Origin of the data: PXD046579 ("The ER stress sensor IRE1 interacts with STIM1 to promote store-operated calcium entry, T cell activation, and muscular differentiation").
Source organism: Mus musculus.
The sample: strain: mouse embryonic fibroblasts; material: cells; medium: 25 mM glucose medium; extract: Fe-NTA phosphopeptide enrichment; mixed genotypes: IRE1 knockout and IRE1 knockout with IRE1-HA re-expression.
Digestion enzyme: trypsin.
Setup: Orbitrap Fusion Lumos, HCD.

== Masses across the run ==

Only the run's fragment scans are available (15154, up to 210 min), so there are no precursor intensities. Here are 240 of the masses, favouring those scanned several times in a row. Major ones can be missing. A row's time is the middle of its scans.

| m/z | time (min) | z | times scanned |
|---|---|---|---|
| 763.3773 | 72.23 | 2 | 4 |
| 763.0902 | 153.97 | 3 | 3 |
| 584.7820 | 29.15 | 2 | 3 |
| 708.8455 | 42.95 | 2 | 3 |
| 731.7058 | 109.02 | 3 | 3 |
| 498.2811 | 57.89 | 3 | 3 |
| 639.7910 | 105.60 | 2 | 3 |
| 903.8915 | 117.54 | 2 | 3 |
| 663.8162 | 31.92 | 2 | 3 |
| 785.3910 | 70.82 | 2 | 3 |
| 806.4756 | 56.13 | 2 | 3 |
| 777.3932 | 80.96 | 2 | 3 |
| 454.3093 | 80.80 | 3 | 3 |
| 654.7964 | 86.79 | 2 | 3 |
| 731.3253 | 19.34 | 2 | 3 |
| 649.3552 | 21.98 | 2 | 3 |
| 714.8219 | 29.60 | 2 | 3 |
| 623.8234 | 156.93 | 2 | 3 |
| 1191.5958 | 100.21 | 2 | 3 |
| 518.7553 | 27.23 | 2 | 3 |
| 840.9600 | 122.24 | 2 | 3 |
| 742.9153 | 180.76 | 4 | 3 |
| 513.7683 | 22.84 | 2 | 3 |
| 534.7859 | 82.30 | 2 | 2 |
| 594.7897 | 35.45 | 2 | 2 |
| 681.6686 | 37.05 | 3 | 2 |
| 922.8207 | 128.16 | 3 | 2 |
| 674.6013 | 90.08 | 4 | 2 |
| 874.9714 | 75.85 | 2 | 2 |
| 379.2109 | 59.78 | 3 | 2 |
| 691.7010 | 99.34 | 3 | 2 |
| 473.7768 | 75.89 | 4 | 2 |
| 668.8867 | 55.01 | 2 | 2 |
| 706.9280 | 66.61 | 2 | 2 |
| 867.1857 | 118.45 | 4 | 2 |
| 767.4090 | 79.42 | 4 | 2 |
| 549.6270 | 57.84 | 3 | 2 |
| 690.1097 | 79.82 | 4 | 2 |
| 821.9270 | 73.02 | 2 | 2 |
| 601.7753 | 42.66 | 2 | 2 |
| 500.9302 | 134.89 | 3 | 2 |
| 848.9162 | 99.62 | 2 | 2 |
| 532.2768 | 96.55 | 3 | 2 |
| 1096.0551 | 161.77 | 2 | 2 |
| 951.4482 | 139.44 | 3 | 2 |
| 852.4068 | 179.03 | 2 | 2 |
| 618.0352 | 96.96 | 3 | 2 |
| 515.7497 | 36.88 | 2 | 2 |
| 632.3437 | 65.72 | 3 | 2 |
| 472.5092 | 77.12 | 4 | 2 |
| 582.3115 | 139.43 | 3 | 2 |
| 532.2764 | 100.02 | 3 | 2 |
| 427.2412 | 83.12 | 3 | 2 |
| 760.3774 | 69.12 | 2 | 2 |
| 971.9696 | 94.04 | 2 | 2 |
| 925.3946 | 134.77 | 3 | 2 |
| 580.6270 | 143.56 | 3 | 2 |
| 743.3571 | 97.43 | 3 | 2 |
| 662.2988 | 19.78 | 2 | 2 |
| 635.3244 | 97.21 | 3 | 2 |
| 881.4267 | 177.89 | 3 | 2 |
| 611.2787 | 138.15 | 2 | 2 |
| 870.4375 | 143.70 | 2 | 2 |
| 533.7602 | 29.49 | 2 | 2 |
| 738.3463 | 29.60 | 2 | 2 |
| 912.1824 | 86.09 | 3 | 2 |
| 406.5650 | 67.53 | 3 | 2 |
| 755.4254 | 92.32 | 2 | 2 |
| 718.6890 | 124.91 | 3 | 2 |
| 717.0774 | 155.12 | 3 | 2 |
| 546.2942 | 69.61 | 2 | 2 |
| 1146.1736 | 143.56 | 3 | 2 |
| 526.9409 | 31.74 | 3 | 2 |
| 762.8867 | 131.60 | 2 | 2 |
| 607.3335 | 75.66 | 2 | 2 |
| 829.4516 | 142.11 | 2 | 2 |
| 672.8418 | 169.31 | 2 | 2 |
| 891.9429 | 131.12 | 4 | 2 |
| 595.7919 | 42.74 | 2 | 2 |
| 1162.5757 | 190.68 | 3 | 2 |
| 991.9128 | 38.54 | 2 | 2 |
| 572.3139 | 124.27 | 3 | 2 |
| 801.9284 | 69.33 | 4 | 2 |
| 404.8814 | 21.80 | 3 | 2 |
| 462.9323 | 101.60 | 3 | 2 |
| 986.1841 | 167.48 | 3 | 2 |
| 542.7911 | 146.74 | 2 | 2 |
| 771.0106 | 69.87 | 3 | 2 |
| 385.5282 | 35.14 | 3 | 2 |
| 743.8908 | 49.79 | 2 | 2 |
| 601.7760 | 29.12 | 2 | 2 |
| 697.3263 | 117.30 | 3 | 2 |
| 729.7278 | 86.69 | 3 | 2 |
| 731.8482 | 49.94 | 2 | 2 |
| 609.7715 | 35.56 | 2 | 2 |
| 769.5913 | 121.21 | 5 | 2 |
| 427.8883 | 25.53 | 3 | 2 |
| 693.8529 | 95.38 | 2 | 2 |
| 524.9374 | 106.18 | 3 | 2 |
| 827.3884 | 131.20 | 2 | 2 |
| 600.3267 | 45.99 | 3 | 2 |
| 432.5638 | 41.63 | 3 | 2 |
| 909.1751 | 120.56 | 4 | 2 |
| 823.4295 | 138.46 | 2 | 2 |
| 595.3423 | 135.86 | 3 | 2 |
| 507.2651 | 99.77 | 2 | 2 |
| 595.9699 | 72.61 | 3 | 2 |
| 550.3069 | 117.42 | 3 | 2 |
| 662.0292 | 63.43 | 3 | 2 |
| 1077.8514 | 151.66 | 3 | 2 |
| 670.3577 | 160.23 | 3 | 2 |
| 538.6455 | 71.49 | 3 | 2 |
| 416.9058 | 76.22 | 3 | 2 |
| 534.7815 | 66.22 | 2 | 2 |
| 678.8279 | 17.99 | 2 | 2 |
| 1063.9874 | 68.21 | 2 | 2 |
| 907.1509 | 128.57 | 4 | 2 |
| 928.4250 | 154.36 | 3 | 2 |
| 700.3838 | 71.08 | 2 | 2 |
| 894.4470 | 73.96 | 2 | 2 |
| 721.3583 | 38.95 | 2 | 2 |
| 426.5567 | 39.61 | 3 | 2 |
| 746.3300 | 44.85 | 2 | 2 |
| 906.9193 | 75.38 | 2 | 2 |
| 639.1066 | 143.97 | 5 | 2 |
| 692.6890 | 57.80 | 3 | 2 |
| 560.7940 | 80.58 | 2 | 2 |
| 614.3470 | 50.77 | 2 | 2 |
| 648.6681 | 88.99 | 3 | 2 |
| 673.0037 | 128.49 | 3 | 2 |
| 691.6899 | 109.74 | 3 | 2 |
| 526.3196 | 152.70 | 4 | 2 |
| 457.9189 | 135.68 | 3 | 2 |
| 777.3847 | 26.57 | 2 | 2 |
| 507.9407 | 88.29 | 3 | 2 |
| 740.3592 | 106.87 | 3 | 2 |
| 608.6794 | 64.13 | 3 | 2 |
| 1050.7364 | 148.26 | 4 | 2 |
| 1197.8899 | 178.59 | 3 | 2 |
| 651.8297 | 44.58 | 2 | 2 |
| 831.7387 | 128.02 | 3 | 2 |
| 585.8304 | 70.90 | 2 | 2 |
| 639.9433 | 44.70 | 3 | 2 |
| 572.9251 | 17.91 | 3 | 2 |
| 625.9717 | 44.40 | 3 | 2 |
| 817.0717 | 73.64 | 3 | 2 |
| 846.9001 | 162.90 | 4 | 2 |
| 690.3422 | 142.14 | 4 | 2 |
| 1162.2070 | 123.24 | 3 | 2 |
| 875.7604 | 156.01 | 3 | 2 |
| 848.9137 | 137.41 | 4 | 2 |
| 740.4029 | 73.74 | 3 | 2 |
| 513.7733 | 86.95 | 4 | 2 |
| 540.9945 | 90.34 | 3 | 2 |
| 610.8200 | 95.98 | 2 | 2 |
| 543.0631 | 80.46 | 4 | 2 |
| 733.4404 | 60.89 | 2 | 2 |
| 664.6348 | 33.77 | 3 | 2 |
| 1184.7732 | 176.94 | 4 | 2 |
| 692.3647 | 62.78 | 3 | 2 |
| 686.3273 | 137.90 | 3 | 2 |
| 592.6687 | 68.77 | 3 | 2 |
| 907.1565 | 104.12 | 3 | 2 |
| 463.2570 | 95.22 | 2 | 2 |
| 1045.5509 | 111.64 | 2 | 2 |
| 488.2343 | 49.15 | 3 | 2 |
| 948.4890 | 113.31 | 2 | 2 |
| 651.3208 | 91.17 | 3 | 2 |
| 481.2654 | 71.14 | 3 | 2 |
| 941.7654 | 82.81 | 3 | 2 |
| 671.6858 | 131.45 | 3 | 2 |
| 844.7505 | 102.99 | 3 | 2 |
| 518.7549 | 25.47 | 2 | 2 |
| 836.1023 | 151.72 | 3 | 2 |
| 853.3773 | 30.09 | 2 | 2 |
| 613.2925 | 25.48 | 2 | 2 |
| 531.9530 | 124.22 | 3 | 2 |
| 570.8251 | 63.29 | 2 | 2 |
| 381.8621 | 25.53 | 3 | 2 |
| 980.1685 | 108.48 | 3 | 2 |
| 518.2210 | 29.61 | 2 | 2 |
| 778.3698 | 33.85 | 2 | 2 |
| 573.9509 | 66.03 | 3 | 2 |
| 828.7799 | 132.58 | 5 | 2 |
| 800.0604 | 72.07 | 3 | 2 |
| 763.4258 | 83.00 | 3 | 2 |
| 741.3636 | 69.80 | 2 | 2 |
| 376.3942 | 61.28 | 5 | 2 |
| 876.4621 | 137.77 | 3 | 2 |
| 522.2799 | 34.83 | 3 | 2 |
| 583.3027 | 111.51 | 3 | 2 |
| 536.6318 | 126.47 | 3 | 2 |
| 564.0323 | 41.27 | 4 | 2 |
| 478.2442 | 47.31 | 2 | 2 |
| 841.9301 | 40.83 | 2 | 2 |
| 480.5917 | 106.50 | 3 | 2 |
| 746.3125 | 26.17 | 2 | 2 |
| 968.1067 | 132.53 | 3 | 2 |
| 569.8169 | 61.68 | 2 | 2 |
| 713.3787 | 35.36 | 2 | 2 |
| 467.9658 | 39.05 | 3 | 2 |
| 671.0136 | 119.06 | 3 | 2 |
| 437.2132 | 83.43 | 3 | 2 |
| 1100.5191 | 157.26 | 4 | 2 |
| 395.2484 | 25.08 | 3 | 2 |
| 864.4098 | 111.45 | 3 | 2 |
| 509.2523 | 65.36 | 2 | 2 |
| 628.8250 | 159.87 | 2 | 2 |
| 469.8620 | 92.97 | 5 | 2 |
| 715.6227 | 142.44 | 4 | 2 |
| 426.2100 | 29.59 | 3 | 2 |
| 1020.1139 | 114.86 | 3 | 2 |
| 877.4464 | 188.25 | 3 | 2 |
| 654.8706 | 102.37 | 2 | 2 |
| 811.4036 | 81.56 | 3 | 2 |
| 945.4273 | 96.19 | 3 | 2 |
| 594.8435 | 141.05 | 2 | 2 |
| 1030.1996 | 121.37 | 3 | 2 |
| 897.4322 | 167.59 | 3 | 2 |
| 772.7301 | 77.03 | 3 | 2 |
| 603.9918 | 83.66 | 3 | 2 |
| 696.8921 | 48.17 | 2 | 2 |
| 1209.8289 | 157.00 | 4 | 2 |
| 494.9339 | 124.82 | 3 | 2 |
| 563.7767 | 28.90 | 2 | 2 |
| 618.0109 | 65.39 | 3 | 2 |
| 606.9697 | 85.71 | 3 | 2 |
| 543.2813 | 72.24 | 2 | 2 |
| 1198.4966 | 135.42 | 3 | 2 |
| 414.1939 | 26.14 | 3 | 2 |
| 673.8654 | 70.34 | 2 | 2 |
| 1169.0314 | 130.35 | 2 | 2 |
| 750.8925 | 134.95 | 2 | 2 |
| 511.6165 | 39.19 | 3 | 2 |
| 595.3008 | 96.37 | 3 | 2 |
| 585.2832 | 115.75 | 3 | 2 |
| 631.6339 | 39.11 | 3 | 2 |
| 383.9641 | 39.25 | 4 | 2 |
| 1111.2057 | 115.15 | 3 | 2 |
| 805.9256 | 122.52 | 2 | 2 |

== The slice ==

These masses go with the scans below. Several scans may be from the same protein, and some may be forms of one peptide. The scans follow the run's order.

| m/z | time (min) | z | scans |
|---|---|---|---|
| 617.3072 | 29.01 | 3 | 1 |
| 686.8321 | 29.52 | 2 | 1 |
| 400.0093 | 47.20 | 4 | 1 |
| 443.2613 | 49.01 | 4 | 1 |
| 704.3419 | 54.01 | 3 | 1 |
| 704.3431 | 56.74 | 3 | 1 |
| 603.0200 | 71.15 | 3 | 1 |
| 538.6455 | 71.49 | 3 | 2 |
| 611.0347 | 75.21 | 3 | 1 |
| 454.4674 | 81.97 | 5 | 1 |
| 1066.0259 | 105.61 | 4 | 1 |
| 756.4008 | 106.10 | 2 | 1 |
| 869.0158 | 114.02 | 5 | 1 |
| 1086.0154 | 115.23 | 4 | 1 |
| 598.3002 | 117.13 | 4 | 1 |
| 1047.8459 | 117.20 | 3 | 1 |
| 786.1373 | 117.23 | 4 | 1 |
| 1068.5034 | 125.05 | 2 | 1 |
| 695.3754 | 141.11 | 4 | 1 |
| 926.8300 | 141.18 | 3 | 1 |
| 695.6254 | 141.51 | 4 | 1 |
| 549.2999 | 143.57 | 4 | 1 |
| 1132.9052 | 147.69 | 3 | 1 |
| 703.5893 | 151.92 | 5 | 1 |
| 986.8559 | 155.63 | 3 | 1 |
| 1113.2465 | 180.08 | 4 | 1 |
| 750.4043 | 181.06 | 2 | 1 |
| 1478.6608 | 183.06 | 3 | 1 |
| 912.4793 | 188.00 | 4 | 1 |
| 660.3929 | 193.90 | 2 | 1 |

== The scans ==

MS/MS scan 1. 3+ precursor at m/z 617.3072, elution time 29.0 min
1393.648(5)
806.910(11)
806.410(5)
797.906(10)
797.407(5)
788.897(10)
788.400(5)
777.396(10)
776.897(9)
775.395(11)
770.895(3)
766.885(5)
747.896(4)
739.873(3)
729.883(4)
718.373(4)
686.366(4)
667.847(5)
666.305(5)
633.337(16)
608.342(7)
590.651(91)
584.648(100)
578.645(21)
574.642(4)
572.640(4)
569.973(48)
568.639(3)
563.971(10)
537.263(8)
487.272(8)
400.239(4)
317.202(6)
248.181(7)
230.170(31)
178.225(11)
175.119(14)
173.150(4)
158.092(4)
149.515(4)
Candidates, best first:
1) (tmt)-STS(ph)AGNK(tmt)ESSSTR 0.80
2) (tmt)-ST(ph)SAGNK(tmt)ESSSTR 0.15
The site of the modification is ambiguous.
Protein: Cytospin-A (Specc1l, Q2KN98)
Fragment assignments, taking the likeliest candidate: 158.092 = y(1)-NH3, 175.119 = y(1), 230.170 = tag ion, 317.202 = b(1), 400.239 = b(2)-H2O, 487.272 = b(3)-H3PO4, 537.263 = y(5), 584.648 = precursor-H3PO4^3, 608.342 = b(8)-H3PO4^2, 633.337 = y(10)^2, 666.305 = y(6), 667.847 = y(11)-H3PO4^2, 718.373 = y(12)-H3PO4^2

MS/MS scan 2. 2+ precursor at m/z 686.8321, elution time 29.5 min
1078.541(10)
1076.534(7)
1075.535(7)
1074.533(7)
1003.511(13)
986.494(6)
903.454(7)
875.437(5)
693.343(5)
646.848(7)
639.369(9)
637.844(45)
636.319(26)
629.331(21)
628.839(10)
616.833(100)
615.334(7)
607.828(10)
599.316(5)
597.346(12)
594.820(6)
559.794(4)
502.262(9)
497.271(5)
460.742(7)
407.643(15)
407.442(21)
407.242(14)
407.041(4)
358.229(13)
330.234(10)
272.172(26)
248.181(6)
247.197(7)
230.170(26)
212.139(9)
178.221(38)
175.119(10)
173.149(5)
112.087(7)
Candidates, best first:
1) (tmt)-QYDGART(ph)PR 0.99
Protein: Membrane-associated progesterone receptor component 2 (Pgrmc2, Q80UU9)
Fragment assignments: 112.087 = immonium R-NH3, 175.119 = y(1), 230.170 = tag ion, 272.172 = y(2), 330.234 = a(1), 358.229 = b(1), 460.742 = b(6)^2, 502.262 = b(7)-H3PO4^2, 636.319 = b(3), 637.844 = precursor-H3PO4^2, 639.369 = y(6)-H3PO4, 693.343 = b(4), 903.454 = b(6)-NH3, 1003.511 = b(7)-H3PO4

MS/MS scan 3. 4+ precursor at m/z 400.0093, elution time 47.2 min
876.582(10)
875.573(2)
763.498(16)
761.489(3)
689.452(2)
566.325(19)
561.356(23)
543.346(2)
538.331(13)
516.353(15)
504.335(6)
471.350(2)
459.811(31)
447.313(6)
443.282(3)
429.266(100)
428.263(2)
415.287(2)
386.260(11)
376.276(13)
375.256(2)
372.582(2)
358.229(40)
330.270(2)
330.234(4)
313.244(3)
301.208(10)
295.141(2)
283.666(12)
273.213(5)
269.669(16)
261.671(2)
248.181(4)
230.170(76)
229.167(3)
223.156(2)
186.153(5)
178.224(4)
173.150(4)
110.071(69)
Candidates, best first:
1) (tmt)-AGAHLK(tmt)GGAK(tmt) 0.99
Protein: Glyceraldehyde-3-phosphate dehydrogenase (Gapdh, P16858)
Fragment assignments: 110.071 = immonium H, 230.170 = tag ion, 273.213 = a(1), 283.666 = b(4)^2, 301.208 = b(1), 330.234 = a(2), 358.229 = b(2), 376.276 = y(1), 415.287 = int K(tmt)G, 429.266 = b(3), 447.313 = y(2), 459.811 = y(5)^2, 471.350 = int LK(tmt), 504.335 = y(3), 516.353 = y(6)^2, 538.331 = a(4), 543.346 = y(4)-H2O, 561.356 = y(4), 566.325 = b(4)

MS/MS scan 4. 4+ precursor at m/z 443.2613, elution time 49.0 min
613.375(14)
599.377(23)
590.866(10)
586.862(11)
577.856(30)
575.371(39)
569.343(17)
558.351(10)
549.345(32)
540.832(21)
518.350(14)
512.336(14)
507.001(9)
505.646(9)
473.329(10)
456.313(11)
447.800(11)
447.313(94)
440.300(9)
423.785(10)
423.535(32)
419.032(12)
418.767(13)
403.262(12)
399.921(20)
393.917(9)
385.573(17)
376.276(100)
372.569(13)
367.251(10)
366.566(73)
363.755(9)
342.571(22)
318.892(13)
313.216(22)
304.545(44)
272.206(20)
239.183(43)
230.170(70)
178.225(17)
Candidates, best first:
1) (tmt)-RK(tmt)VS(ph)ADGAAK(tmt) 0.99
Protein: Non-histone chromosomal protein HMG-14 (Hmgn1, P18608)
Fragment assignments: 230.170 = tag ion, 363.755 = b(2)-NH3^2, 376.276 = y(1), 418.767 = precursor-H3PO4^4, 447.313 = y(2), 456.313 = b(4)-H3PO4^2, 518.350 = y(3), 549.345 = b(6)-H3PO4^2, 558.351 = y(4)-NH3, 575.371 = y(4), 577.856 = b(7)-H3PO4^2, 613.375 = b(8)-H3PO4^2

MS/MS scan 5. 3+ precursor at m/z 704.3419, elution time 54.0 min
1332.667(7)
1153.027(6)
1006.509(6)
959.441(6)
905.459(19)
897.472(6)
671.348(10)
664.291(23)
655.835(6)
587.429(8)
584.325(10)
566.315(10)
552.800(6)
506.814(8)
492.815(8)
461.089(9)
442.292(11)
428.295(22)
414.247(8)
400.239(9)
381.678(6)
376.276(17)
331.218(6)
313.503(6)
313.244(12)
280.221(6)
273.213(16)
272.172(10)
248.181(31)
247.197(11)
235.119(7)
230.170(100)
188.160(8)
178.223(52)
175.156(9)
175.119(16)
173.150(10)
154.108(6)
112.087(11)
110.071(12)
Candidates, best first:
1) (tmt)-TS(ph)PSPPTQTPHQEAAPR 0.95
Protein: Anion exchange protein 2 (Slc4a2, P13808)
Fragment assignments: 110.071 = immonium H, 112.087 = immonium R-NH3, 175.119 = y(1), 230.170 = tag ion, 272.172 = y(2), 331.218 = b(1), 400.239 = b(2)-H3PO4, 414.247 = y(4), 584.325 = b(4)-H3PO4, 664.291 = b(4)-H2O, 671.348 = y(6), 905.459 = y(8), 959.441 = b(7)-H2O, 1006.509 = y(9), 1332.667 = y(12)

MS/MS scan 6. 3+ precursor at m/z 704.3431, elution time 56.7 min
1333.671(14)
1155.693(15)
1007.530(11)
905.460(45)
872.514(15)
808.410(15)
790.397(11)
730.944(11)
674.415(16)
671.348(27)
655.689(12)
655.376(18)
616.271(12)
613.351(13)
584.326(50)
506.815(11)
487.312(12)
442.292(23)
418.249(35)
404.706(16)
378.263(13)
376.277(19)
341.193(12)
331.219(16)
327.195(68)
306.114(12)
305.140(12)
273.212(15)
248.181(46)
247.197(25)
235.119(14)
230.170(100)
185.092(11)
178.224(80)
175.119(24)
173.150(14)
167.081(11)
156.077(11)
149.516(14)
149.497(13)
Same precursor as scan 5, but 3 min later. A modification may sit on another residue here, which would move the fragments between the two sites. Recurring here: scan 5's b(1), y(1), y(6) and y(8).
Candidates, best first:
1) (tmt)-TSPS(ph)PPTQTPHQEAAPR 0.95
Protein: Anion exchange protein 2 (Slc4a2, P13808)
Fragment assignments: 175.119 = y(1), 230.170 = tag ion, 331.219 = b(1), 404.706 = y(7)^2, 418.249 = b(2), 487.312 = a(3), 584.326 = b(4)-H3PO4, 671.348 = y(6), 790.397 = y(7)-H2O, 808.410 = y(7), 905.460 = y(8), 1007.530 = b(8)-H3PO4

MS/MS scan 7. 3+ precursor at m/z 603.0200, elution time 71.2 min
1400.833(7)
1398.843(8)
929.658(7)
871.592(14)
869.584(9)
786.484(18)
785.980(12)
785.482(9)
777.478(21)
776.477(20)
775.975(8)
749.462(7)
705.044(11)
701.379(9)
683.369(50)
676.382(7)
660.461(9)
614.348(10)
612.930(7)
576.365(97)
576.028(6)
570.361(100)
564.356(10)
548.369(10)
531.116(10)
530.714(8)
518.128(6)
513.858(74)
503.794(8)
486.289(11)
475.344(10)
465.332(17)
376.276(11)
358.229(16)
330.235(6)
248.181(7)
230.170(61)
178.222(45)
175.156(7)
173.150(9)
Candidates, best first:
1) (tmt)-QQQS(ph)PPK(tmt)VK(tmt) 0.99
Protein: Probable helicase with zinc finger domain (Helz, Q6DFV5)
Fragment assignments: 230.170 = tag ion, 330.235 = a(1), 358.229 = b(1), 376.276 = y(1), 465.332 = y(4)^2, 475.344 = y(2), 486.289 = b(2), 513.858 = y(5)^2, 548.369 = y(6)-H3PO4^2, 570.361 = precursor-H3PO4^3, 614.348 = b(3), 683.369 = b(4)-H3PO4, 929.658 = y(4)

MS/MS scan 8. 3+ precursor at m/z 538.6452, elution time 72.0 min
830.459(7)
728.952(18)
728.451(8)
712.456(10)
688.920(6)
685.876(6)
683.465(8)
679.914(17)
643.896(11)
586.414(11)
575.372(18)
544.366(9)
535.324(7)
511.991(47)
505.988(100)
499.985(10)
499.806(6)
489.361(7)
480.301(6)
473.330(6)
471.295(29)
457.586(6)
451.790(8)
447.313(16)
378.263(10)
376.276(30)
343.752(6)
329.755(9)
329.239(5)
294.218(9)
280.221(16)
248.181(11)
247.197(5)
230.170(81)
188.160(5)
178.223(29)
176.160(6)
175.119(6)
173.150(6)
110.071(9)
Against scan 4, this peptide measures about 156.10 Da lighter. The peaks in common include scan 4's y(1), y(2) and y(4).
Candidates, best first:
1) (tmt)-K(tmt)VS(ph)ADGAAK(tmt) 0.99
Protein: Non-histone chromosomal protein HMG-14 (Hmgn1, P18608)
Fragment assignments: 230.170 = tag ion, 294.218 = b(1)^2, 343.752 = b(2)^2, 376.276 = y(1), 378.263 = b(3)-H3PO4^2, 447.313 = y(2), 471.295 = b(5)-H3PO4^2, 499.806 = b(6)-H3PO4^2, 505.988 = precursor-H3PO4^3, 535.324 = b(7)-H3PO4^2, 575.372 = y(4), 830.459 = y(7)-H3PO4

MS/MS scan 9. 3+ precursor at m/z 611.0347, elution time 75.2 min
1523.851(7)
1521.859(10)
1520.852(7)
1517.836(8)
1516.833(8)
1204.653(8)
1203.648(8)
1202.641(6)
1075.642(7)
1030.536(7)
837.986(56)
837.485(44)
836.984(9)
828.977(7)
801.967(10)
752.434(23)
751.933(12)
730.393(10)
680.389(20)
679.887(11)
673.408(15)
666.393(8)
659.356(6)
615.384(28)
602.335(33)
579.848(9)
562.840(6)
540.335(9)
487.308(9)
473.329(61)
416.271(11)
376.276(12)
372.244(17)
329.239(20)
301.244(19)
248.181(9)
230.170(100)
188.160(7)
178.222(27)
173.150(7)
Candidates, best first:
1) (tmt)-VSADGAAK(tmt)AEPK(tmt) 0.99
Protein: Non-histone chromosomal protein HMG-14 (Hmgn1, P18608)
Fragment assignments: 230.170 = tag ion, 301.244 = a(1), 329.239 = b(1), 376.276 = y(1), 416.271 = b(2), 473.329 = y(2), 487.308 = b(3), 579.848 = b(8)^2, 602.335 = b(4), 615.384 = y(8)^2, 659.356 = b(5), 673.408 = y(4), 679.887 = b(10)^2, 730.393 = b(6), 751.933 = y(11)^2

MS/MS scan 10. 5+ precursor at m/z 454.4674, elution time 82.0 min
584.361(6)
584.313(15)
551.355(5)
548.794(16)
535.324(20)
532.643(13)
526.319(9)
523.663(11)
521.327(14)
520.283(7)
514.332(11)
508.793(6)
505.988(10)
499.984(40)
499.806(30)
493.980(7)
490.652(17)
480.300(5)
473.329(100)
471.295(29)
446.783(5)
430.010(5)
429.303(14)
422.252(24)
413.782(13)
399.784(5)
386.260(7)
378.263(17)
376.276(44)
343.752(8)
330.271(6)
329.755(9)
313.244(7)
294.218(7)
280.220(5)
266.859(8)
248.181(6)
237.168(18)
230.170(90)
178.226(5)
Compared with scan 8, this peptide measures about 654.39 Da heavier. The peaks in common include that scan's b(1)^2, b(2)^2 and y(1).
Candidates, best first:
1) (tmt)-K(tmt)VS(ph)ADGAAK(tmt)AEPK(tmt) 0.99
Protein: Non-histone chromosomal protein HMG-14 (Hmgn1, P18608)
Fragment assignments: 230.170 = tag ion, 237.168 = y(2)^2, 294.218 = b(1)^2, 343.752 = b(2)^2, 376.276 = y(1), 378.263 = b(3)-H3PO4^2, 413.782 = b(4)-H3PO4^2, 429.303 = int AK(tmt), 471.295 = b(5)-H3PO4^2, 473.329 = y(2), 499.806 = b(6)-H3PO4^2, 520.283 = b(5)^2, 532.643 = b(9)^3, 535.324 = b(7)-H3PO4^2, 548.794 = b(6)^2, 551.355 = y(6)^2, 584.313 = b(7)^2, 584.361 = y(3)-H2O

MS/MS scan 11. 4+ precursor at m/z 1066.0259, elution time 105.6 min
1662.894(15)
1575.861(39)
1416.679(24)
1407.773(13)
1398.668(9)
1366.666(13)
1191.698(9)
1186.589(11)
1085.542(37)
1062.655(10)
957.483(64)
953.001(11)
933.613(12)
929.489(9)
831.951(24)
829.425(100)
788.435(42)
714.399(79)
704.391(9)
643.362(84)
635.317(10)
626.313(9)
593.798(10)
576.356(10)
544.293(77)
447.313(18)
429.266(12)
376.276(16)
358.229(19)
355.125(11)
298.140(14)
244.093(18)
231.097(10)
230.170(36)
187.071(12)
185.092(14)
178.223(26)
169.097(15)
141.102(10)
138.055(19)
Candidates, best first:
1) (tmt)-QADVADQQTTELPAENGETENQSPASEEEK(tmt)EAK(tmt) 0.99
Protein: Non-histone chromosomal protein HMG-14 (Hmgn1, P18608)
Fragment assignments: 141.102 = int PA-CO, 169.097 = int PA, 185.092 = int SP, 187.071 = int AD, 230.170 = tag ion, 231.097 = int TE, 244.093 = int DQ, 298.140 = int PAE, 358.229 = b(1), 376.276 = y(1), 429.266 = b(2), 447.313 = y(2), 544.293 = b(3), 576.356 = y(3), 643.362 = b(4), 704.391 = y(8)^2, 714.399 = b(5), 788.435 = y(10)^2, 829.425 = b(6), 831.951 = y(11)^2, 929.489 = a(7), 933.613 = y(4), 953.001 = y(13)^2, 957.483 = b(7), 1062.655 = y(5), 1085.542 = b(8), 1186.589 = b(9), 1191.698 = y(6), 1366.666 = y(21)^2, 1398.668 = b(11)-H2O, 1407.773 = y(8), 1416.679 = b(11), 1575.861 = y(10), 1662.894 = y(11)

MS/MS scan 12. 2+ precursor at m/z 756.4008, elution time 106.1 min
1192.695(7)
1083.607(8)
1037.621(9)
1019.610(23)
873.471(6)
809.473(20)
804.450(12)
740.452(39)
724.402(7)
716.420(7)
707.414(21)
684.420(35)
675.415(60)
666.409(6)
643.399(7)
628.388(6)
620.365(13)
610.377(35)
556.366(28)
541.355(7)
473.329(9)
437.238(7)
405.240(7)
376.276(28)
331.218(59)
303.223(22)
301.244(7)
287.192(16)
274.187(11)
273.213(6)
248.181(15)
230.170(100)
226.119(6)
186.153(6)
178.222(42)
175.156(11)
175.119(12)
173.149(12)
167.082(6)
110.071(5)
Candidates, best first:
1) (tmt)-TPLS(ph)PSPM(ox)K(tmt) 0.80
2) (tmt)-TPLSPS(ph)PM(ox)K(tmt) 0.20
The site of the modification is ambiguous.
Protein: Cytospin-A (Specc1l, Q2KN98)
Fragment assignments, taking the likeliest candidate: 230.170 = tag ion, 303.223 = a(1), 331.218 = b(1), 376.276 = y(1), 437.238 = y(6)-H3PO4^2, 541.355 = b(3), 556.366 = y(3)-CH4SO, 610.377 = b(4)-H3PO4, 620.365 = y(3), 643.399 = y(4)-CH4SO, 707.414 = precursor-H3PO4^2, 724.402 = precursor-CH4SO^2, 740.452 = y(5)-CH4SO, 804.450 = y(5), 873.471 = y(6)-H3PO4, 1083.607 = y(8)-H3PO4

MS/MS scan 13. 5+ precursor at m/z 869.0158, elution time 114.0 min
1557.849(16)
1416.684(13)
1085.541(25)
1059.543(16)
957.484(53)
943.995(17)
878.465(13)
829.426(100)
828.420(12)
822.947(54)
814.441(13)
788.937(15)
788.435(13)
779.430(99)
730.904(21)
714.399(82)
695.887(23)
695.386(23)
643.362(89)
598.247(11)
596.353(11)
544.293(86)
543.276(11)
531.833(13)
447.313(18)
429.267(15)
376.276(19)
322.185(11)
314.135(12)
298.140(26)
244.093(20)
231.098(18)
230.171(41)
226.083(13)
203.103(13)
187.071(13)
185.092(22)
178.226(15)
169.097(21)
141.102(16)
Relative to scan 11, the neutral mass is about 79.97 Da heavier. The peaks in common include that scan's b(4), b(5), b(6), b(7), b(8), b(11), y(1) and y(2). Shifted by that mass, divided by the ion's charge: that scan's y(10)^2 to 828.420.
Candidates, best first:
1) (tmt)-QADVADQQTTELPAENGETENQSPAS(ph)EEEK(tmt)EAK(tmt) 0.99
Protein: Non-histone chromosomal protein HMG-14 (Hmgn1, P18608)
Fragment assignments: 141.102 = int PA-CO, 169.097 = int PA, 185.092 = int SP, 187.071 = int AD, 203.103 = int TT, 230.171 = tag ion, 231.098 = int TE, 244.093 = int DQ, 298.140 = int PAE, 376.276 = y(1), 429.267 = b(2), 447.313 = y(2), 531.833 = y(5)^2, 544.293 = b(3), 596.353 = y(6)^2, 598.247 = int PAENGE, 643.362 = b(4), 695.386 = y(8)-H3PO4^2, 695.887 = y(8)-H3PO4^2 M+1, 714.399 = b(5), 730.904 = y(9)-H3PO4^2, 779.430 = y(10)-H3PO4^2, 822.947 = y(11)-H3PO4^2, 828.420 = y(10)^2, 829.426 = b(6), 943.995 = y(13)-H3PO4^2, 957.484 = b(7), 1085.541 = b(8), 1416.684 = b(11), 1557.849 = y(10)-H3PO4

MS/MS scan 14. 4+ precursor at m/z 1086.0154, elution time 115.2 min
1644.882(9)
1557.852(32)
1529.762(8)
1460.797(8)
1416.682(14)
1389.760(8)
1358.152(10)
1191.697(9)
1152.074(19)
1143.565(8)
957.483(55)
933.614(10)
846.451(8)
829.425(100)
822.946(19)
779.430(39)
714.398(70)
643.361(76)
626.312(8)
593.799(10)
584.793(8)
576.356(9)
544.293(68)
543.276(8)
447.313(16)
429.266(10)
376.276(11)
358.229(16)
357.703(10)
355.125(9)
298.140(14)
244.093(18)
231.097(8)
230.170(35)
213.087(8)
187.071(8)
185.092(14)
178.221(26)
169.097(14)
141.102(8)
The same neutral mass as scan 13, in a different charge state. The peaks in common include scan 13's b(3), b(4), b(5), b(6), b(7), b(11), y(1) and y(2).
Candidates, best first:
1) (tmt)-QADVADQQTTELPAENGETENQSPAS(ph)EEEK(tmt)EAK(tmt) 0.99
Protein: Non-histone chromosomal protein HMG-14 (Hmgn1, P18608)
Fragment assignments: 141.102 = int PA-CO, 169.097 = int PA, 185.092 = int SP, 187.071 = int AD, 213.087 = int TE-H2O, 230.170 = tag ion, 231.097 = int TE, 244.093 = int DQ, 298.140 = int PAE, 358.229 = b(1), 376.276 = y(1), 429.266 = b(2), 447.313 = y(2), 544.293 = b(3), 576.356 = y(3), 643.361 = b(4), 714.398 = b(5), 779.430 = y(10)-H3PO4^2, 822.946 = y(11)-H3PO4^2, 829.425 = b(6), 933.614 = y(4), 957.483 = b(7), 1152.074 = y(17)-H3PO4^2, 1191.697 = y(6), 1389.760 = y(8)-H3PO4, 1416.682 = b(11), 1460.797 = y(9)-H3PO4, 1529.762 = b(12), 1557.852 = y(10)-H3PO4, 1644.882 = y(11)-H3PO4

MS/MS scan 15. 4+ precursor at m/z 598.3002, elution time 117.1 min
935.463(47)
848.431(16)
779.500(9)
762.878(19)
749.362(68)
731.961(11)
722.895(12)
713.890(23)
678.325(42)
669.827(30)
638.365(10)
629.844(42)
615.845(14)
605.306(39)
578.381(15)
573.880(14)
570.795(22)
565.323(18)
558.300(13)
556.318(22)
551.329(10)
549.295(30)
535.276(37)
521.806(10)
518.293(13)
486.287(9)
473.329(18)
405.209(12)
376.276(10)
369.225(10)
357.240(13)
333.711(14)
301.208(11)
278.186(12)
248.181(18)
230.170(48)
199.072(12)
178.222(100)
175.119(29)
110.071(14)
Candidates, best first:
1) (tmt)-K(tmt)GS(ph)SGNASEVSVAC(cam)LTER 0.85
2) (tmt)-K(tmt)GSS(ph)GNASEVSVAC(cam)LTER 0.15
The site of the modification is ambiguous.
Protein: Cytospin-A (Specc1l, Q2KN98)
Fragment assignments, taking the likeliest candidate: 175.119 = y(1), 230.170 = tag ion, 357.240 = b(3)-H3PO4^2, 405.209 = y(3), 486.287 = b(6)-H3PO4^2, 518.293 = y(4), 521.806 = b(7)-H3PO4^2, 535.276 = b(6)^2, 565.323 = b(8)-H3PO4^2, 570.795 = b(7)^2, 605.306 = b(8)-H2O^2, 629.844 = b(9)-H3PO4^2, 669.827 = b(9)-H2O^2, 678.325 = y(5), 722.895 = b(11)-H3PO4^2, 749.362 = y(6), 762.878 = b(11)-H2O^2, 848.431 = y(7), 935.463 = y(8)

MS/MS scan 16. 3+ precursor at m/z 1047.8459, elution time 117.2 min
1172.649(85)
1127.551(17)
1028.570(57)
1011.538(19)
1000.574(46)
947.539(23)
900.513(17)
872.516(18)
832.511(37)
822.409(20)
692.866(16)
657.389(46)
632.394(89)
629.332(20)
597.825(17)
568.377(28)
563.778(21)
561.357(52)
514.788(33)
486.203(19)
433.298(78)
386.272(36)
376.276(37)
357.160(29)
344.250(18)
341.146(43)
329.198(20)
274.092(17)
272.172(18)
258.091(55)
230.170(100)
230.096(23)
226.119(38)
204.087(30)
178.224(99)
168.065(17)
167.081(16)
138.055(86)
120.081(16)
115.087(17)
Candidates, best first:
1) (tmt)-RIS(ph)SSSAQPC(cam)VEEASAPQDSLAQGK(tmt) 0.55
2) (tmt)-RISSS(ph)SAQPC(cam)VEEASAPQDSLAQGK(tmt) 0.20
3) (tmt)-RISS(ph)SSAQPC(cam)VEEASAPQDSLAQGK(tmt) 0.15
4) (tmt)-RISSSS(ph)AQPC(cam)VEEASAPQDSLAQGK(tmt) 0.10
The site of the modification is ambiguous.
Protein: Probable helicase with zinc finger domain (Helz, Q6DFV5)
Fragment assignments, taking the likeliest candidate: 226.119 = int QP, 230.096 = int PC(cam)-CO, 230.170 = tag ion, 258.091 = int PC(cam), 341.146 = int PQD, 357.160 = int PC(cam)V, 376.276 = y(1), 386.272 = b(1), 433.298 = y(2), 486.203 = int PC(cam)VE, 514.788 = b(8)-H3PO4^2, 561.357 = y(3), 563.778 = b(8)^2, 568.377 = b(3)-H3PO4, 632.394 = y(4), 692.866 = b(11)-H3PO4^2, 822.409 = b(5)-H2O, 832.511 = y(6), 900.513 = b(7)-H3PO4, 947.539 = y(7), 1028.570 = b(8)-H3PO4, 1172.649 = y(9)

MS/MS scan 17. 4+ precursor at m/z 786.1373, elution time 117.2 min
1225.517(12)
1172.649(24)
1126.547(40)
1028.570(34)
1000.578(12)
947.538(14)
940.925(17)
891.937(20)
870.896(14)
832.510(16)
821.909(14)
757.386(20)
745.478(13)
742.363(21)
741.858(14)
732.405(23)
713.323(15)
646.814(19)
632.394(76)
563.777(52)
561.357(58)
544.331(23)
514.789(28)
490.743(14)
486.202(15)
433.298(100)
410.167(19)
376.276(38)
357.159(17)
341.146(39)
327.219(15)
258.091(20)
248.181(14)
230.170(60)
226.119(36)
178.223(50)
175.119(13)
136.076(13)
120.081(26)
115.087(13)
Candidates, best first:
1) (tmt)-RISSSS(ph)AQPC(cam)VEEASAPQDSLAQGK(tmt) 0.35
2) (tmt)-RISSS(ph)SAQPC(cam)VEEASAPQDSLAQGK(tmt) 0.25
3) (tmt)-RISS(ph)SSAQPC(cam)VEEASAPQDSLAQGK(tmt) 0.20
4) (tmt)-RIS(ph)SSSAQPC(cam)VEEASAPQDSLAQGK(tmt) 0.15
The site of the modification is ambiguous.
Protein: Probable helicase with zinc finger domain (Helz, Q6DFV5)
Fragment assignments, taking the likeliest candidate: 226.119 = int QP, 230.170 = tag ion, 258.091 = int PC(cam), 341.146 = int PQD, 357.159 = int PC(cam)V, 376.276 = y(1), 433.298 = y(2), 486.202 = int PC(cam)VE, 490.743 = b(7)-H2O^2, 514.789 = b(8)-H3PO4^2, 544.331 = y(3)-NH3, 561.357 = y(3), 563.777 = b(8)^2, 632.394 = y(4), 741.858 = b(11)^2, 742.363 = b(11)^2 M+1, 745.478 = y(5), 757.386 = b(12)-H3PO4^2, 821.909 = b(13)-H3PO4^2, 832.510 = y(6), 870.896 = b(13)^2, 940.925 = b(15)-H2O^2, 947.538 = y(7), 1028.570 = b(8)-H3PO4, 1126.547 = b(8), 1172.649 = y(9)

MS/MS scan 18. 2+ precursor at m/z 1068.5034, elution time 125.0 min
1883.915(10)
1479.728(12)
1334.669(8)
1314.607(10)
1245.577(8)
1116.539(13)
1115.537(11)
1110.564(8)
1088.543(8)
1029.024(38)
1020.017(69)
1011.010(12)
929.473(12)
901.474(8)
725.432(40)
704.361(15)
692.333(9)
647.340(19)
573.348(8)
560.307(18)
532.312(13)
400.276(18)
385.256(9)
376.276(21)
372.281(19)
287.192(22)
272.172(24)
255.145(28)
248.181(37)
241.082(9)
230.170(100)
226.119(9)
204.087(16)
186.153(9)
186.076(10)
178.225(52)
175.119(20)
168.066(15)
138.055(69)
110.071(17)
Candidates, best first:
1) (tmt)-GLC(cam)SGPGAGEES(ph)PAATLPR 0.99
Protein: Membrane-associated progesterone receptor component 2 (Pgrmc2, Q80UU9)
Fragment assignments: 175.119 = y(1), 226.119 = int PGA, 230.170 = tag ion, 255.145 = y(2)-NH3, 272.172 = y(2), 287.192 = b(1), 372.281 = a(2), 385.256 = y(3), 400.276 = b(2), 532.312 = a(3), 560.307 = b(3), 647.340 = b(4), 704.361 = b(5), 725.432 = y(7), 901.474 = a(8), 929.473 = b(8), 1115.537 = b(10), 1116.539 = b(10) M+1, 1334.669 = y(14)-H3PO4

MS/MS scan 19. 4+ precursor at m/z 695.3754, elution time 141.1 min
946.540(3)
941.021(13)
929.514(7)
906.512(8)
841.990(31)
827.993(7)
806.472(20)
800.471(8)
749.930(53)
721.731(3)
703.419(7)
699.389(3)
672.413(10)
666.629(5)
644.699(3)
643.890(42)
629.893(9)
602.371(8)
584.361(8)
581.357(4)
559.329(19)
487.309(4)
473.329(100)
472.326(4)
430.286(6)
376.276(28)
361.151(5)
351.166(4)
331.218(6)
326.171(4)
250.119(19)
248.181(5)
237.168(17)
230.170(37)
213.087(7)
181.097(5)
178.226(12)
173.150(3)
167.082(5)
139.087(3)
Candidates, best first:
1) (tmt)-TVELQEK(tmt)PDLAES(ph)PTEPK(tmt) 0.99
Protein: Ribosomal RNA-processing protein 7 homolog A (Rrp7a, Q9D1C9)
Fragment assignments: 213.087 = int PD, 230.170 = tag ion, 237.168 = y(2)^2, 326.171 = int PDL, 331.218 = b(1), 376.276 = y(1), 430.286 = b(2), 473.329 = y(2), 487.309 = int EK(tmt), 559.329 = b(3), 584.361 = y(3)-H2O, 602.371 = y(3), 643.890 = b(7)^2, 672.413 = b(4), 699.389 = int EK(tmt)PD, 703.419 = y(4), 749.930 = b(9)^2, 800.471 = b(5), 806.472 = b(10)^2, 841.990 = b(11)^2, 906.512 = b(12)^2, 929.514 = b(6), 941.021 = b(13)-H3PO4^2

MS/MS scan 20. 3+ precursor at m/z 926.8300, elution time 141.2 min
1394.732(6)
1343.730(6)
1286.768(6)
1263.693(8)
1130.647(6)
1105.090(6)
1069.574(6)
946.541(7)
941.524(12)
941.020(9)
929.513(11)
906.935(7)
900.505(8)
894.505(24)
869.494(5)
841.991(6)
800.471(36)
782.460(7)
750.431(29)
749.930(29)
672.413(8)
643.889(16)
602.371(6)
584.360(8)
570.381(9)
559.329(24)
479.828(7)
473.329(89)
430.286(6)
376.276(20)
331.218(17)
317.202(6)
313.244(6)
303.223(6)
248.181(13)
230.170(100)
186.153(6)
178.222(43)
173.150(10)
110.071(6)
Same neutral mass as scan 19, at another charge and at about the same time. Shared peaks include scan 19's b(5), b(6), b(7)^2, b(9)^2, b(11)^2, y(1), y(2) and y(3).
Candidates, best first:
1) (tmt)-TVELQEK(tmt)PDLAES(ph)PTEPK(tmt) 0.90
2) (tmt)-TVELQEK(tmt)PDLAESPT(ph)EPK(tmt) 0.05
The site of the modification is ambiguous.
Protein: Ribosomal RNA-processing protein 7 homolog A (Rrp7a, Q9D1C9)
Fragment assignments, taking the likeliest candidate: 230.170 = tag ion, 303.223 = a(1), 331.218 = b(1), 376.276 = y(1), 430.286 = b(2), 473.329 = y(2), 559.329 = b(3), 584.360 = y(3)-H2O, 602.371 = y(3), 643.889 = b(7)^2, 672.413 = b(4), 749.930 = b(9)^2, 750.431 = b(9)^2 M+1, 782.460 = b(5)-H2O, 800.471 = b(5), 841.991 = b(11)^2, 869.494 = y(6)-H3PO4, 929.513 = b(6), 941.020 = b(13)-H3PO4^2, 941.524 = b(13)-H3PO4^2 M+1, 1069.574 = y(8)-H3PO4, 1286.768 = b(7), 1394.732 = y(11)-H3PO4

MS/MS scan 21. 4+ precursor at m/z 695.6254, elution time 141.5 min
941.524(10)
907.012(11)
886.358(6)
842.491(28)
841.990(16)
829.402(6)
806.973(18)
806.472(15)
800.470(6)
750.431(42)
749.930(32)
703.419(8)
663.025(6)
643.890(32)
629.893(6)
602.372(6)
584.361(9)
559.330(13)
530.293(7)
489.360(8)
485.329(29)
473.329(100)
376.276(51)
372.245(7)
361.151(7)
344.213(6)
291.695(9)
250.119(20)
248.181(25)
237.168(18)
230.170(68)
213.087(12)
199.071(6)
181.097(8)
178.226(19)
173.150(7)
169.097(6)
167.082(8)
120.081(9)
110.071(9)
Candidates, best first:
1) (tmt)-TVELQEK(tmt)PDLAES(ph)PTEPK(tmt) picked at isotope +1 0.98
Protein: Ribosomal RNA-processing protein 7 homolog A (Rrp7a, Q9D1C9)
Fragment assignments: 213.087 = int PD, 230.170 = tag ion, 237.168 = y(2)^2, 376.276 = y(1), 473.329 = y(2), 559.330 = b(3), 584.361 = y(3)-H2O, 602.372 = y(3), 643.890 = b(7)^2, 703.419 = y(4), 749.930 = b(9)^2, 750.431 = b(9)^2 M+1, 800.470 = b(5), 806.472 = b(10)^2, 806.973 = b(10)^2 M+1, 841.990 = b(11)^2, 842.491 = b(11)^2 M+1

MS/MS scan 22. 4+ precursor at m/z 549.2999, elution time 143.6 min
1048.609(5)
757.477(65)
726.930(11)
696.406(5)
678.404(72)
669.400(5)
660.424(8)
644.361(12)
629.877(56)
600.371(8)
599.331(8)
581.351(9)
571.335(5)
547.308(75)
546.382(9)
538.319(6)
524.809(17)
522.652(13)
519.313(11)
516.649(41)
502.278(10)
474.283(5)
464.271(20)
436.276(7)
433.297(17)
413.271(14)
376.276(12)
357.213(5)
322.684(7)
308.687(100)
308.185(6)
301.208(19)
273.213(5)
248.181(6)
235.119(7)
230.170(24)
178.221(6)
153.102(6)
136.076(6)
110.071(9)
Candidates, best first:
1) (tmt)-AYT(ph)PPPPLGPHPNLGK(tmt) 0.99
Protein: Probable helicase with zinc finger domain (Helz, Q6DFV5)
Fragment assignments: 110.071 = immonium H, 136.076 = immonium Y, 230.170 = tag ion, 235.119 = int PH, 273.213 = a(1), 301.208 = b(1), 376.276 = y(1), 433.297 = y(2), 436.276 = a(2), 464.271 = b(2), 502.278 = int PLGPH, 524.809 = y(8)^2, 546.382 = y(3), 547.308 = b(3)-H3PO4, 581.351 = y(9)^2, 599.331 = int PPLGPH, 629.877 = y(10)^2, 644.361 = b(4)-H3PO4, 660.424 = y(4), 678.404 = y(11)^2, 726.930 = y(12)^2, 757.477 = y(5), 1048.609 = y(8)

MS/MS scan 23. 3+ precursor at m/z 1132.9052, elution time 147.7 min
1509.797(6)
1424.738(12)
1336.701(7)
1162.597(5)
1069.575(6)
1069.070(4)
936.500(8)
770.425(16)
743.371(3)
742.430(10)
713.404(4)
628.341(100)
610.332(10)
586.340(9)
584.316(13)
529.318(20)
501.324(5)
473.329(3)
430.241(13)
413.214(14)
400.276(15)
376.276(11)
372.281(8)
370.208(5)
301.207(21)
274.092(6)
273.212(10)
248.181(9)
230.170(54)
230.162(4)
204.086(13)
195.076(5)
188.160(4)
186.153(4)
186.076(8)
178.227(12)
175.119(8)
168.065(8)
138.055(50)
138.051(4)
Candidates, best first:
1) (tmt)-AVEGPSPS(ph)PEPEEK(tmt)PAESLAIDPTPGTR 0.90
Protein: Ras-responsive element-binding protein 1 (Rreb1, Q3UH06)
Fragment assignments: 175.119 = y(1), 230.170 = tag ion, 273.212 = a(1), 301.207 = b(1), 372.281 = a(2), 400.276 = b(2), 413.214 = y(4)-NH3, 430.241 = y(4), 501.324 = a(3), 529.318 = b(3), 586.340 = b(4), 610.332 = y(6)-H2O, 628.341 = y(6), 713.404 = int PEEK(tmt), 742.430 = a(6), 743.371 = y(7), 770.425 = b(6), 936.500 = b(8)-H3PO4, 1069.070 = y(18)^2, 1069.575 = y(18)^2 M+1, 1162.597 = b(10)-H3PO4, 1424.738 = y(14)

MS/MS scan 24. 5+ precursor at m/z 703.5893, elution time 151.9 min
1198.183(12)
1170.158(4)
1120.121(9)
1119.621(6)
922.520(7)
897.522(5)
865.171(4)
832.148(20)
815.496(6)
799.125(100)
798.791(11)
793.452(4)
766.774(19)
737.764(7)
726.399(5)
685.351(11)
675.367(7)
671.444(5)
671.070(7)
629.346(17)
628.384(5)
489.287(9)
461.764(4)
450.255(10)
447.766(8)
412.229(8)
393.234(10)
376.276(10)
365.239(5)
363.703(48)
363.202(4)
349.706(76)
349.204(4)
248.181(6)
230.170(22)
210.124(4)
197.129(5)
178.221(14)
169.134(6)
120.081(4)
Candidates, best first:
1) (tmt)-TSAAS(ph)PPVVPSAEQPRPIVEEELSK(tmt)K(tmt) 0.90
Protein: Protein phosphatase inhibitor 2 (Ppp1r2, Q9DCL8)
Fragment assignments: 169.134 = int PV-CO, 197.129 = int PV, 230.170 = tag ion, 376.276 = y(1), 489.287 = b(3), 628.384 = y(12)^3, 629.346 = b(5)-H3PO4, 671.070 = y(13)^3, 726.399 = b(6)-H3PO4, 737.764 = y(15)^3, 766.774 = y(16)^3, 799.125 = y(17)^3, 815.496 = y(10)^2, 832.148 = y(18)^3, 865.171 = y(19)^3, 897.522 = y(20)^3, 922.520 = b(8)-H3PO4, 1198.183 = y(17)^2

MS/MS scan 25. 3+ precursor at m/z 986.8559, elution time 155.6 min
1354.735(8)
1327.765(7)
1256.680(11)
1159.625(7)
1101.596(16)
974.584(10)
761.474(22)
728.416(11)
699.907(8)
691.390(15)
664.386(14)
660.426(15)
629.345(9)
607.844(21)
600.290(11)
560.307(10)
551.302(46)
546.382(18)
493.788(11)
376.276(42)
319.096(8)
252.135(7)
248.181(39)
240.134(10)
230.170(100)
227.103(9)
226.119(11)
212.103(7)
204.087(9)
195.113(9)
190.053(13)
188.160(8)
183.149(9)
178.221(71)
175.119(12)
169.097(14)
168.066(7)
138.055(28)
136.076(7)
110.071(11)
Candidates, best first:
1) (tmt)-TK(tmt)S(ph)NDDLLAGM(ox)AGGVNVTNGIK(tmt) 0.60
2) (tmt)-T(ph)K(tmt)SNDDLLAGM(ox)AGGVNVTNGIK(tmt) 0.40
The site of the modification is ambiguous.
Protein: Cytospin-A (Specc1l, Q2KN98)
Fragment assignments, taking the likeliest candidate: 230.170 = tag ion, 376.276 = y(1), 493.788 = b(5)-H3PO4^2, 546.382 = y(3), 551.302 = b(6)-H3PO4^2, 600.290 = b(6)^2, 607.844 = b(7)-H3PO4^2, 660.426 = y(4), 664.386 = b(8)-H3PO4^2, 699.907 = b(9)-H3PO4^2, 728.416 = b(10)-H3PO4^2, 761.474 = y(5), 974.584 = y(7), 1101.596 = b(6)-H3PO4, 1327.765 = b(8)-H3PO4

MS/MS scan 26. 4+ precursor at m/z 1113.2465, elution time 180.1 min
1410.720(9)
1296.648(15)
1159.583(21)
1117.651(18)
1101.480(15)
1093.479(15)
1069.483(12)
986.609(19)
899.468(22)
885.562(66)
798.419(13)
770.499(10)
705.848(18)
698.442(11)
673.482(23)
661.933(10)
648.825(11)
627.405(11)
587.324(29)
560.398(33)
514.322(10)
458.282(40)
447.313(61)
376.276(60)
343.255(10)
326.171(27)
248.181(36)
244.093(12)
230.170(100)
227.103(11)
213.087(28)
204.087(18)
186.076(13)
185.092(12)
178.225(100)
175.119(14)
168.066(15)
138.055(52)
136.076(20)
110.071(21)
Candidates, best first:
1) (tmt)-IDEPNTPYHNM(ox)IGDDEDAYS(ph)DSEGNEVMTPDILAK(tmt) 0.30
2) (tmt)-IDEPNTPYHNM(ox)IGDDEDAYSDS(ph)EGNEVMTPDILAK(tmt) 0.30
3) (tmt)-IDEPNTPYHNM(ox)IGDDEDAY(ph)SDSEGNEVMTPDILAK(tmt) 0.30
The site of the modification is ambiguous.
Protein: Protein phosphatase inhibitor 2 (Ppp1r2, Q9DCL8)
Fragment assignments, taking the likeliest candidate: 110.071 = immonium H, 136.076 = immonium Y, 185.092 = int PD-CO, 213.087 = int PD, 227.103 = int EP, 230.170 = tag ion, 244.093 = int NE, 326.171 = int PDI, 343.255 = b(1), 376.276 = y(1), 447.313 = y(2), 458.282 = b(2), 560.398 = y(3), 587.324 = b(3), 648.825 = b(9)^2, 673.482 = y(4), 705.848 = b(10)^2, 770.499 = y(5)-H2O, 798.419 = b(5), 885.562 = y(6), 899.468 = b(6), 986.609 = y(7), 1101.480 = b(17)^2, 1117.651 = y(8), 1159.583 = b(8), 1296.648 = b(9)

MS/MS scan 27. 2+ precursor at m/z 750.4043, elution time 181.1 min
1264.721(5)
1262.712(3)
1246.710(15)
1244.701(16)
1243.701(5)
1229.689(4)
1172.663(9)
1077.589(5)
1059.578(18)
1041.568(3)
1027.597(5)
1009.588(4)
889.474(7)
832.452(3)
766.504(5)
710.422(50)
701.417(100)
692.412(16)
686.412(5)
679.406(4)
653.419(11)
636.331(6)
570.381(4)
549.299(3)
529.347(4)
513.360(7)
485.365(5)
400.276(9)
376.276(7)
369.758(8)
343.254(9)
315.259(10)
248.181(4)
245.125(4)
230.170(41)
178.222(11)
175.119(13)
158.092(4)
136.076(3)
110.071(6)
Candidates, best first:
1) (tmt)-LGLGT(ph)LSSSLSR 0.98
Protein: Myotubularin-related protein 5 (Sbf1, Q6ZPE2)
Fragment assignments: 158.092 = y(1)-NH3, 175.119 = y(1), 230.170 = tag ion, 245.125 = y(2)-NH3, 315.259 = a(1), 343.254 = b(1), 400.276 = b(2), 485.365 = a(3), 513.360 = b(3), 549.299 = y(5), 570.381 = b(4), 636.331 = y(6), 653.419 = b(5)-H3PO4, 701.417 = precursor-H3PO4^2, 766.504 = b(6)-H3PO4, 832.452 = y(8)-H3PO4, 889.474 = y(9)-H3PO4, 1027.597 = b(9)-H3PO4, 1059.578 = y(11)-H3PO4

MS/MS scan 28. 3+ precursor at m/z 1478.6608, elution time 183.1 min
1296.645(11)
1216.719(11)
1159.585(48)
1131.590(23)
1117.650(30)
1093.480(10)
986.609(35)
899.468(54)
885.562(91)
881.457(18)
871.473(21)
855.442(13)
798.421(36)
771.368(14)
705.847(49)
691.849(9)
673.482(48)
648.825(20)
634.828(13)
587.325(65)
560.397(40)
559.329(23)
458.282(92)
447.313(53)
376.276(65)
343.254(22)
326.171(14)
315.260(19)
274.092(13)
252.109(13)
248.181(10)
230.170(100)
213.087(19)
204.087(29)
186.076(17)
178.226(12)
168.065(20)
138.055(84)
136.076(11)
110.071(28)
Candidates, best first:
1) (tmt)-IDEPNTPYHNMIGDDEDAYSDS(ph)EGNEVMTPDILAK(tmt) 0.45
2) (tmt)-IDEPNTPYHNMIGDDEDAYS(ph)DSEGNEVMTPDILAK(tmt) 0.45
3) (tmt)-IDEPNTPYHNMIGDDEDAY(ph)SDSEGNEVMTPDILAK(tmt) 0.10
The site of the modification is ambiguous.
Protein: Protein phosphatase inhibitor 2 (Ppp1r2, Q9DCL8)
Fragment assignments, taking the likeliest candidate: 110.071 = immonium H, 136.076 = immonium Y, 213.087 = int PD, 230.170 = tag ion, 252.109 = int HN, 315.260 = a(1), 326.171 = int PDI, 343.254 = b(1), 376.276 = y(1), 447.313 = y(2), 458.282 = b(2), 559.329 = y(8)^2, 560.397 = y(3), 587.325 = b(3), 648.825 = b(9)^2, 673.482 = y(4), 705.847 = b(10)^2, 771.368 = b(11)^2, 798.421 = b(5), 871.473 = a(6), 881.457 = b(6)-H2O, 885.562 = y(6), 899.468 = b(6), 986.609 = y(7), 1093.480 = b(17)^2, 1117.650 = y(8), 1131.590 = a(8), 1159.585 = b(8), 1216.719 = y(9), 1296.645 = b(9)

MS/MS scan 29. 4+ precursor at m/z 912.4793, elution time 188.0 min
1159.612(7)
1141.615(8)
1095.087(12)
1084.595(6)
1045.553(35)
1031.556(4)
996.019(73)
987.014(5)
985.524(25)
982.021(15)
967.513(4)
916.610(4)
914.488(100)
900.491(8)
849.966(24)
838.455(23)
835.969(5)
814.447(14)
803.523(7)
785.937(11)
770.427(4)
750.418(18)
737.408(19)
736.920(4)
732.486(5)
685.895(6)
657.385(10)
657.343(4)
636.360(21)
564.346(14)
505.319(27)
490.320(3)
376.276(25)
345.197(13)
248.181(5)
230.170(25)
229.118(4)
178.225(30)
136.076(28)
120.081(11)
Candidates, best first:
1) (tmt)-DPTNIK(tmt)WGEAGAEYVVESTGVFTTMEK(tmt) 0.99
Protein: Glyceraldehyde-3-phosphate dehydrogenase (Gapdh, P16858)
Fragment assignments: 120.081 = immonium F, 136.076 = immonium Y, 229.118 = int VE, 230.170 = tag ion, 345.197 = b(1), 376.276 = y(1), 505.319 = y(2), 564.346 = b(6)^2, 636.360 = y(3), 657.343 = b(4), 657.385 = b(7)^2, 685.895 = b(8)^2, 737.408 = y(4), 750.418 = b(9)^2, 770.427 = b(5), 785.937 = b(10)^2, 814.447 = b(11)^2, 838.455 = y(5), 849.966 = b(12)^2, 914.488 = b(13)^2, 967.513 = y(6)-H2O, 985.524 = y(6), 987.014 = b(14)-H2O^2, 996.019 = b(14)^2, 1045.553 = b(15)^2, 1084.595 = y(7), 1095.087 = b(16)^2, 1141.615 = y(8), 1159.612 = b(17)^2

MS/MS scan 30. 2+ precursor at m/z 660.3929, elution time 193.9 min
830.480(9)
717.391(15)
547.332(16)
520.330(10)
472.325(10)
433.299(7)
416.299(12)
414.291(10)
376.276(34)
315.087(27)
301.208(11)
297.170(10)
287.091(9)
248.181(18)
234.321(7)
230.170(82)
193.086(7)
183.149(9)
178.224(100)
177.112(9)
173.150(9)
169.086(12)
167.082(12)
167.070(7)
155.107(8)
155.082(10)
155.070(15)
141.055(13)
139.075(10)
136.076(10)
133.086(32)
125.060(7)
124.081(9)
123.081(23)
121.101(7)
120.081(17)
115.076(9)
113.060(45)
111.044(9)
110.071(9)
Candidates, best first:
1) (tmt)-AIMTGPSGK(tmt) 0.70
2) none of these 0.30
Protein: Ras-responsive element-binding protein 1 (Rreb1, Q3UH06), if the peptide is right
Fragment assignments: 230.170 = tag ion, 301.208 = b(1), 376.276 = y(1), 414.291 = b(2), 433.299 = y(2), 520.330 = y(3)

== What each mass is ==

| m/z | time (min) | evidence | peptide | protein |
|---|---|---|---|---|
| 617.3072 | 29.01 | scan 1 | (tmt)-STS(ph)AGNK(tmt)ESSSTR (site uncertain) | Specc1l |
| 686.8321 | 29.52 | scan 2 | (tmt)-QYDGART(ph)PR | Pgrmc2 |
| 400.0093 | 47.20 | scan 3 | (tmt)-AGAHLK(tmt)GGAK(tmt) | Gapdh |
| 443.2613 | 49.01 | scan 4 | (tmt)-RK(tmt)VS(ph)ADGAAK(tmt) | Hmgn1 |
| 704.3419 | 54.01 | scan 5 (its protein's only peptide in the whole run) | (tmt)-TS(ph)PSPPTQTPHQEAAPR | Slc4a2 (rests on one peptide) |
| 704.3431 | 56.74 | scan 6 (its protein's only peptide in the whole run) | (tmt)-TSPS(ph)PPTQTPHQEAAPR | Slc4a2 (rests on one peptide) |
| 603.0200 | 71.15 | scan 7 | (tmt)-QQQS(ph)PPK(tmt)VK(tmt) | Helz |
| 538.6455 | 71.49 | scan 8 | (tmt)-K(tmt)VS(ph)ADGAAK(tmt) | Hmgn1 |
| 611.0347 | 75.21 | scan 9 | (tmt)-VSADGAAK(tmt)AEPK(tmt) | Hmgn1 |
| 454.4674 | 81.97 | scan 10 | (tmt)-K(tmt)VS(ph)ADGAAK(tmt)AEPK(tmt) | Hmgn1 |
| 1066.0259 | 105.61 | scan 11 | (tmt)-QADVADQQTTELPAENGETENQSPASEEEK(tmt)EAK(tmt) | Hmgn1 |
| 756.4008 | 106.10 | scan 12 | (tmt)-TPLS(ph)PSPM(ox)K(tmt) (site uncertain) | Specc1l |
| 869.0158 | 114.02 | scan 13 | (tmt)-QADVADQQTTELPAENGETENQSPAS(ph)EEEK(tmt)EAK(tmt) | Hmgn1 |
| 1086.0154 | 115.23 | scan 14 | (tmt)-QADVADQQTTELPAENGETENQSPAS(ph)EEEK(tmt)EAK(tmt) | Hmgn1 |
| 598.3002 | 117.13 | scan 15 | (tmt)-K(tmt)GS(ph)SGNASEVSVAC(cam)LTER (site uncertain) | Specc1l |
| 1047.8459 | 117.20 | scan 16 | (tmt)-RIS(ph)SSSAQPC(cam)VEEASAPQDSLAQGK(tmt) (site uncertain) | Helz |
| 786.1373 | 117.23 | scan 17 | (tmt)-RISSSS(ph)AQPC(cam)VEEASAPQDSLAQGK(tmt) (site uncertain) | Helz |
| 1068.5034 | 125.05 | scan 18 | (tmt)-GLC(cam)SGPGAGEES(ph)PAATLPR | Pgrmc2 |
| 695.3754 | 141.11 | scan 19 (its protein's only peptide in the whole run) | (tmt)-TVELQEK(tmt)PDLAES(ph)PTEPK(tmt) | Rrp7a (rests on one peptide) |
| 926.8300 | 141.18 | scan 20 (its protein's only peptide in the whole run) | (tmt)-TVELQEK(tmt)PDLAES(ph)PTEPK(tmt) (site uncertain) | Rrp7a (rests on one peptide) |
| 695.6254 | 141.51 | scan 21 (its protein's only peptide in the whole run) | (tmt)-TVELQEK(tmt)PDLAES(ph)PTEPK(tmt) picked at isotope +1 | Rrp7a (rests on one peptide) |
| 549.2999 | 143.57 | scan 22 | (tmt)-AYT(ph)PPPPLGPHPNLGK(tmt) | Helz |
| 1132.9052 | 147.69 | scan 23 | (tmt)-AVEGPSPS(ph)PEPEEK(tmt)PAESLAIDPTPGTR | Rreb1 |
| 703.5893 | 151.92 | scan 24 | (tmt)-TSAAS(ph)PPVVPSAEQPRPIVEEELSK(tmt)K(tmt) | Ppp1r2 |
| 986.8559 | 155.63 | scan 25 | (tmt)-TK(tmt)S(ph)NDDLLAGM(ox)AGGVNVTNGIK(tmt) (site uncertain) | Specc1l |
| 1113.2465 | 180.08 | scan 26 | (tmt)-IDEPNTPYHNM(ox)IGDDEDAYS(ph)DSEGNEVMTPDILAK(tmt) (site uncertain) | Ppp1r2 |
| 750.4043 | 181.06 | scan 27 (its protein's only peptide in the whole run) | (tmt)-LGLGT(ph)LSSSLSR | Sbf1 (rests on one peptide) |
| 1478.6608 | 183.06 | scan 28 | (tmt)-IDEPNTPYHNMIGDDEDAYSDS(ph)EGNEVMTPDILAK(tmt) (site uncertain) | Ppp1r2 |
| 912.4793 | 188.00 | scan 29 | (tmt)-DPTNIK(tmt)WGEAGAEYVVESTGVFTTMEK(tmt) | Gapdh |
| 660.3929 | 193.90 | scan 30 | (tmt)-AIMTGPSGK(tmt) (uncertain) | Rreb1, if the peptide is right |

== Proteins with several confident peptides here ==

- Scans 1, 12, 15 and 25: 4 peptides of Cytospin-A (Specc1l, Q2KN98). These scans cover residues 52-73, 111-123, 383-400 and 866-874 of its 1118 residues.
- Scans 2 and 18: 2 peptides of Membrane-associated progesterone receptor component 2 (Pgrmc2, Q80UU9). These scans cover residues 73-91 and 104-112 of its 217 residues.
- Scans 3 and 29: 2 peptides of Glyceraldehyde-3-phosphate dehydrogenase (Gapdh, P16858). These scans cover residues 79-115 of its 333 residues.
- Scans 4, 8, 9, 10, 11, 13 and 14: 5 peptides of Non-histone chromosomal protein HMG-14 (Hmgn1, P18608). These scans cover residues 4-17 and 62-94 of its 96 residues.
- Scans 7, 16, 17 and 22: 3 peptides of Probable helicase with zinc finger domain (Helz, Q6DFV5). These scans cover residues 1123-1131, 1161-1176 and 1783-1807 of its 1964 residues.
- Scans 24, 26 and 28: 2 peptides of Protein phosphatase inhibitor 2 (Ppp1r2, Q9DCL8). These scans cover residues 19-44 and 69-103 of its 206 residues.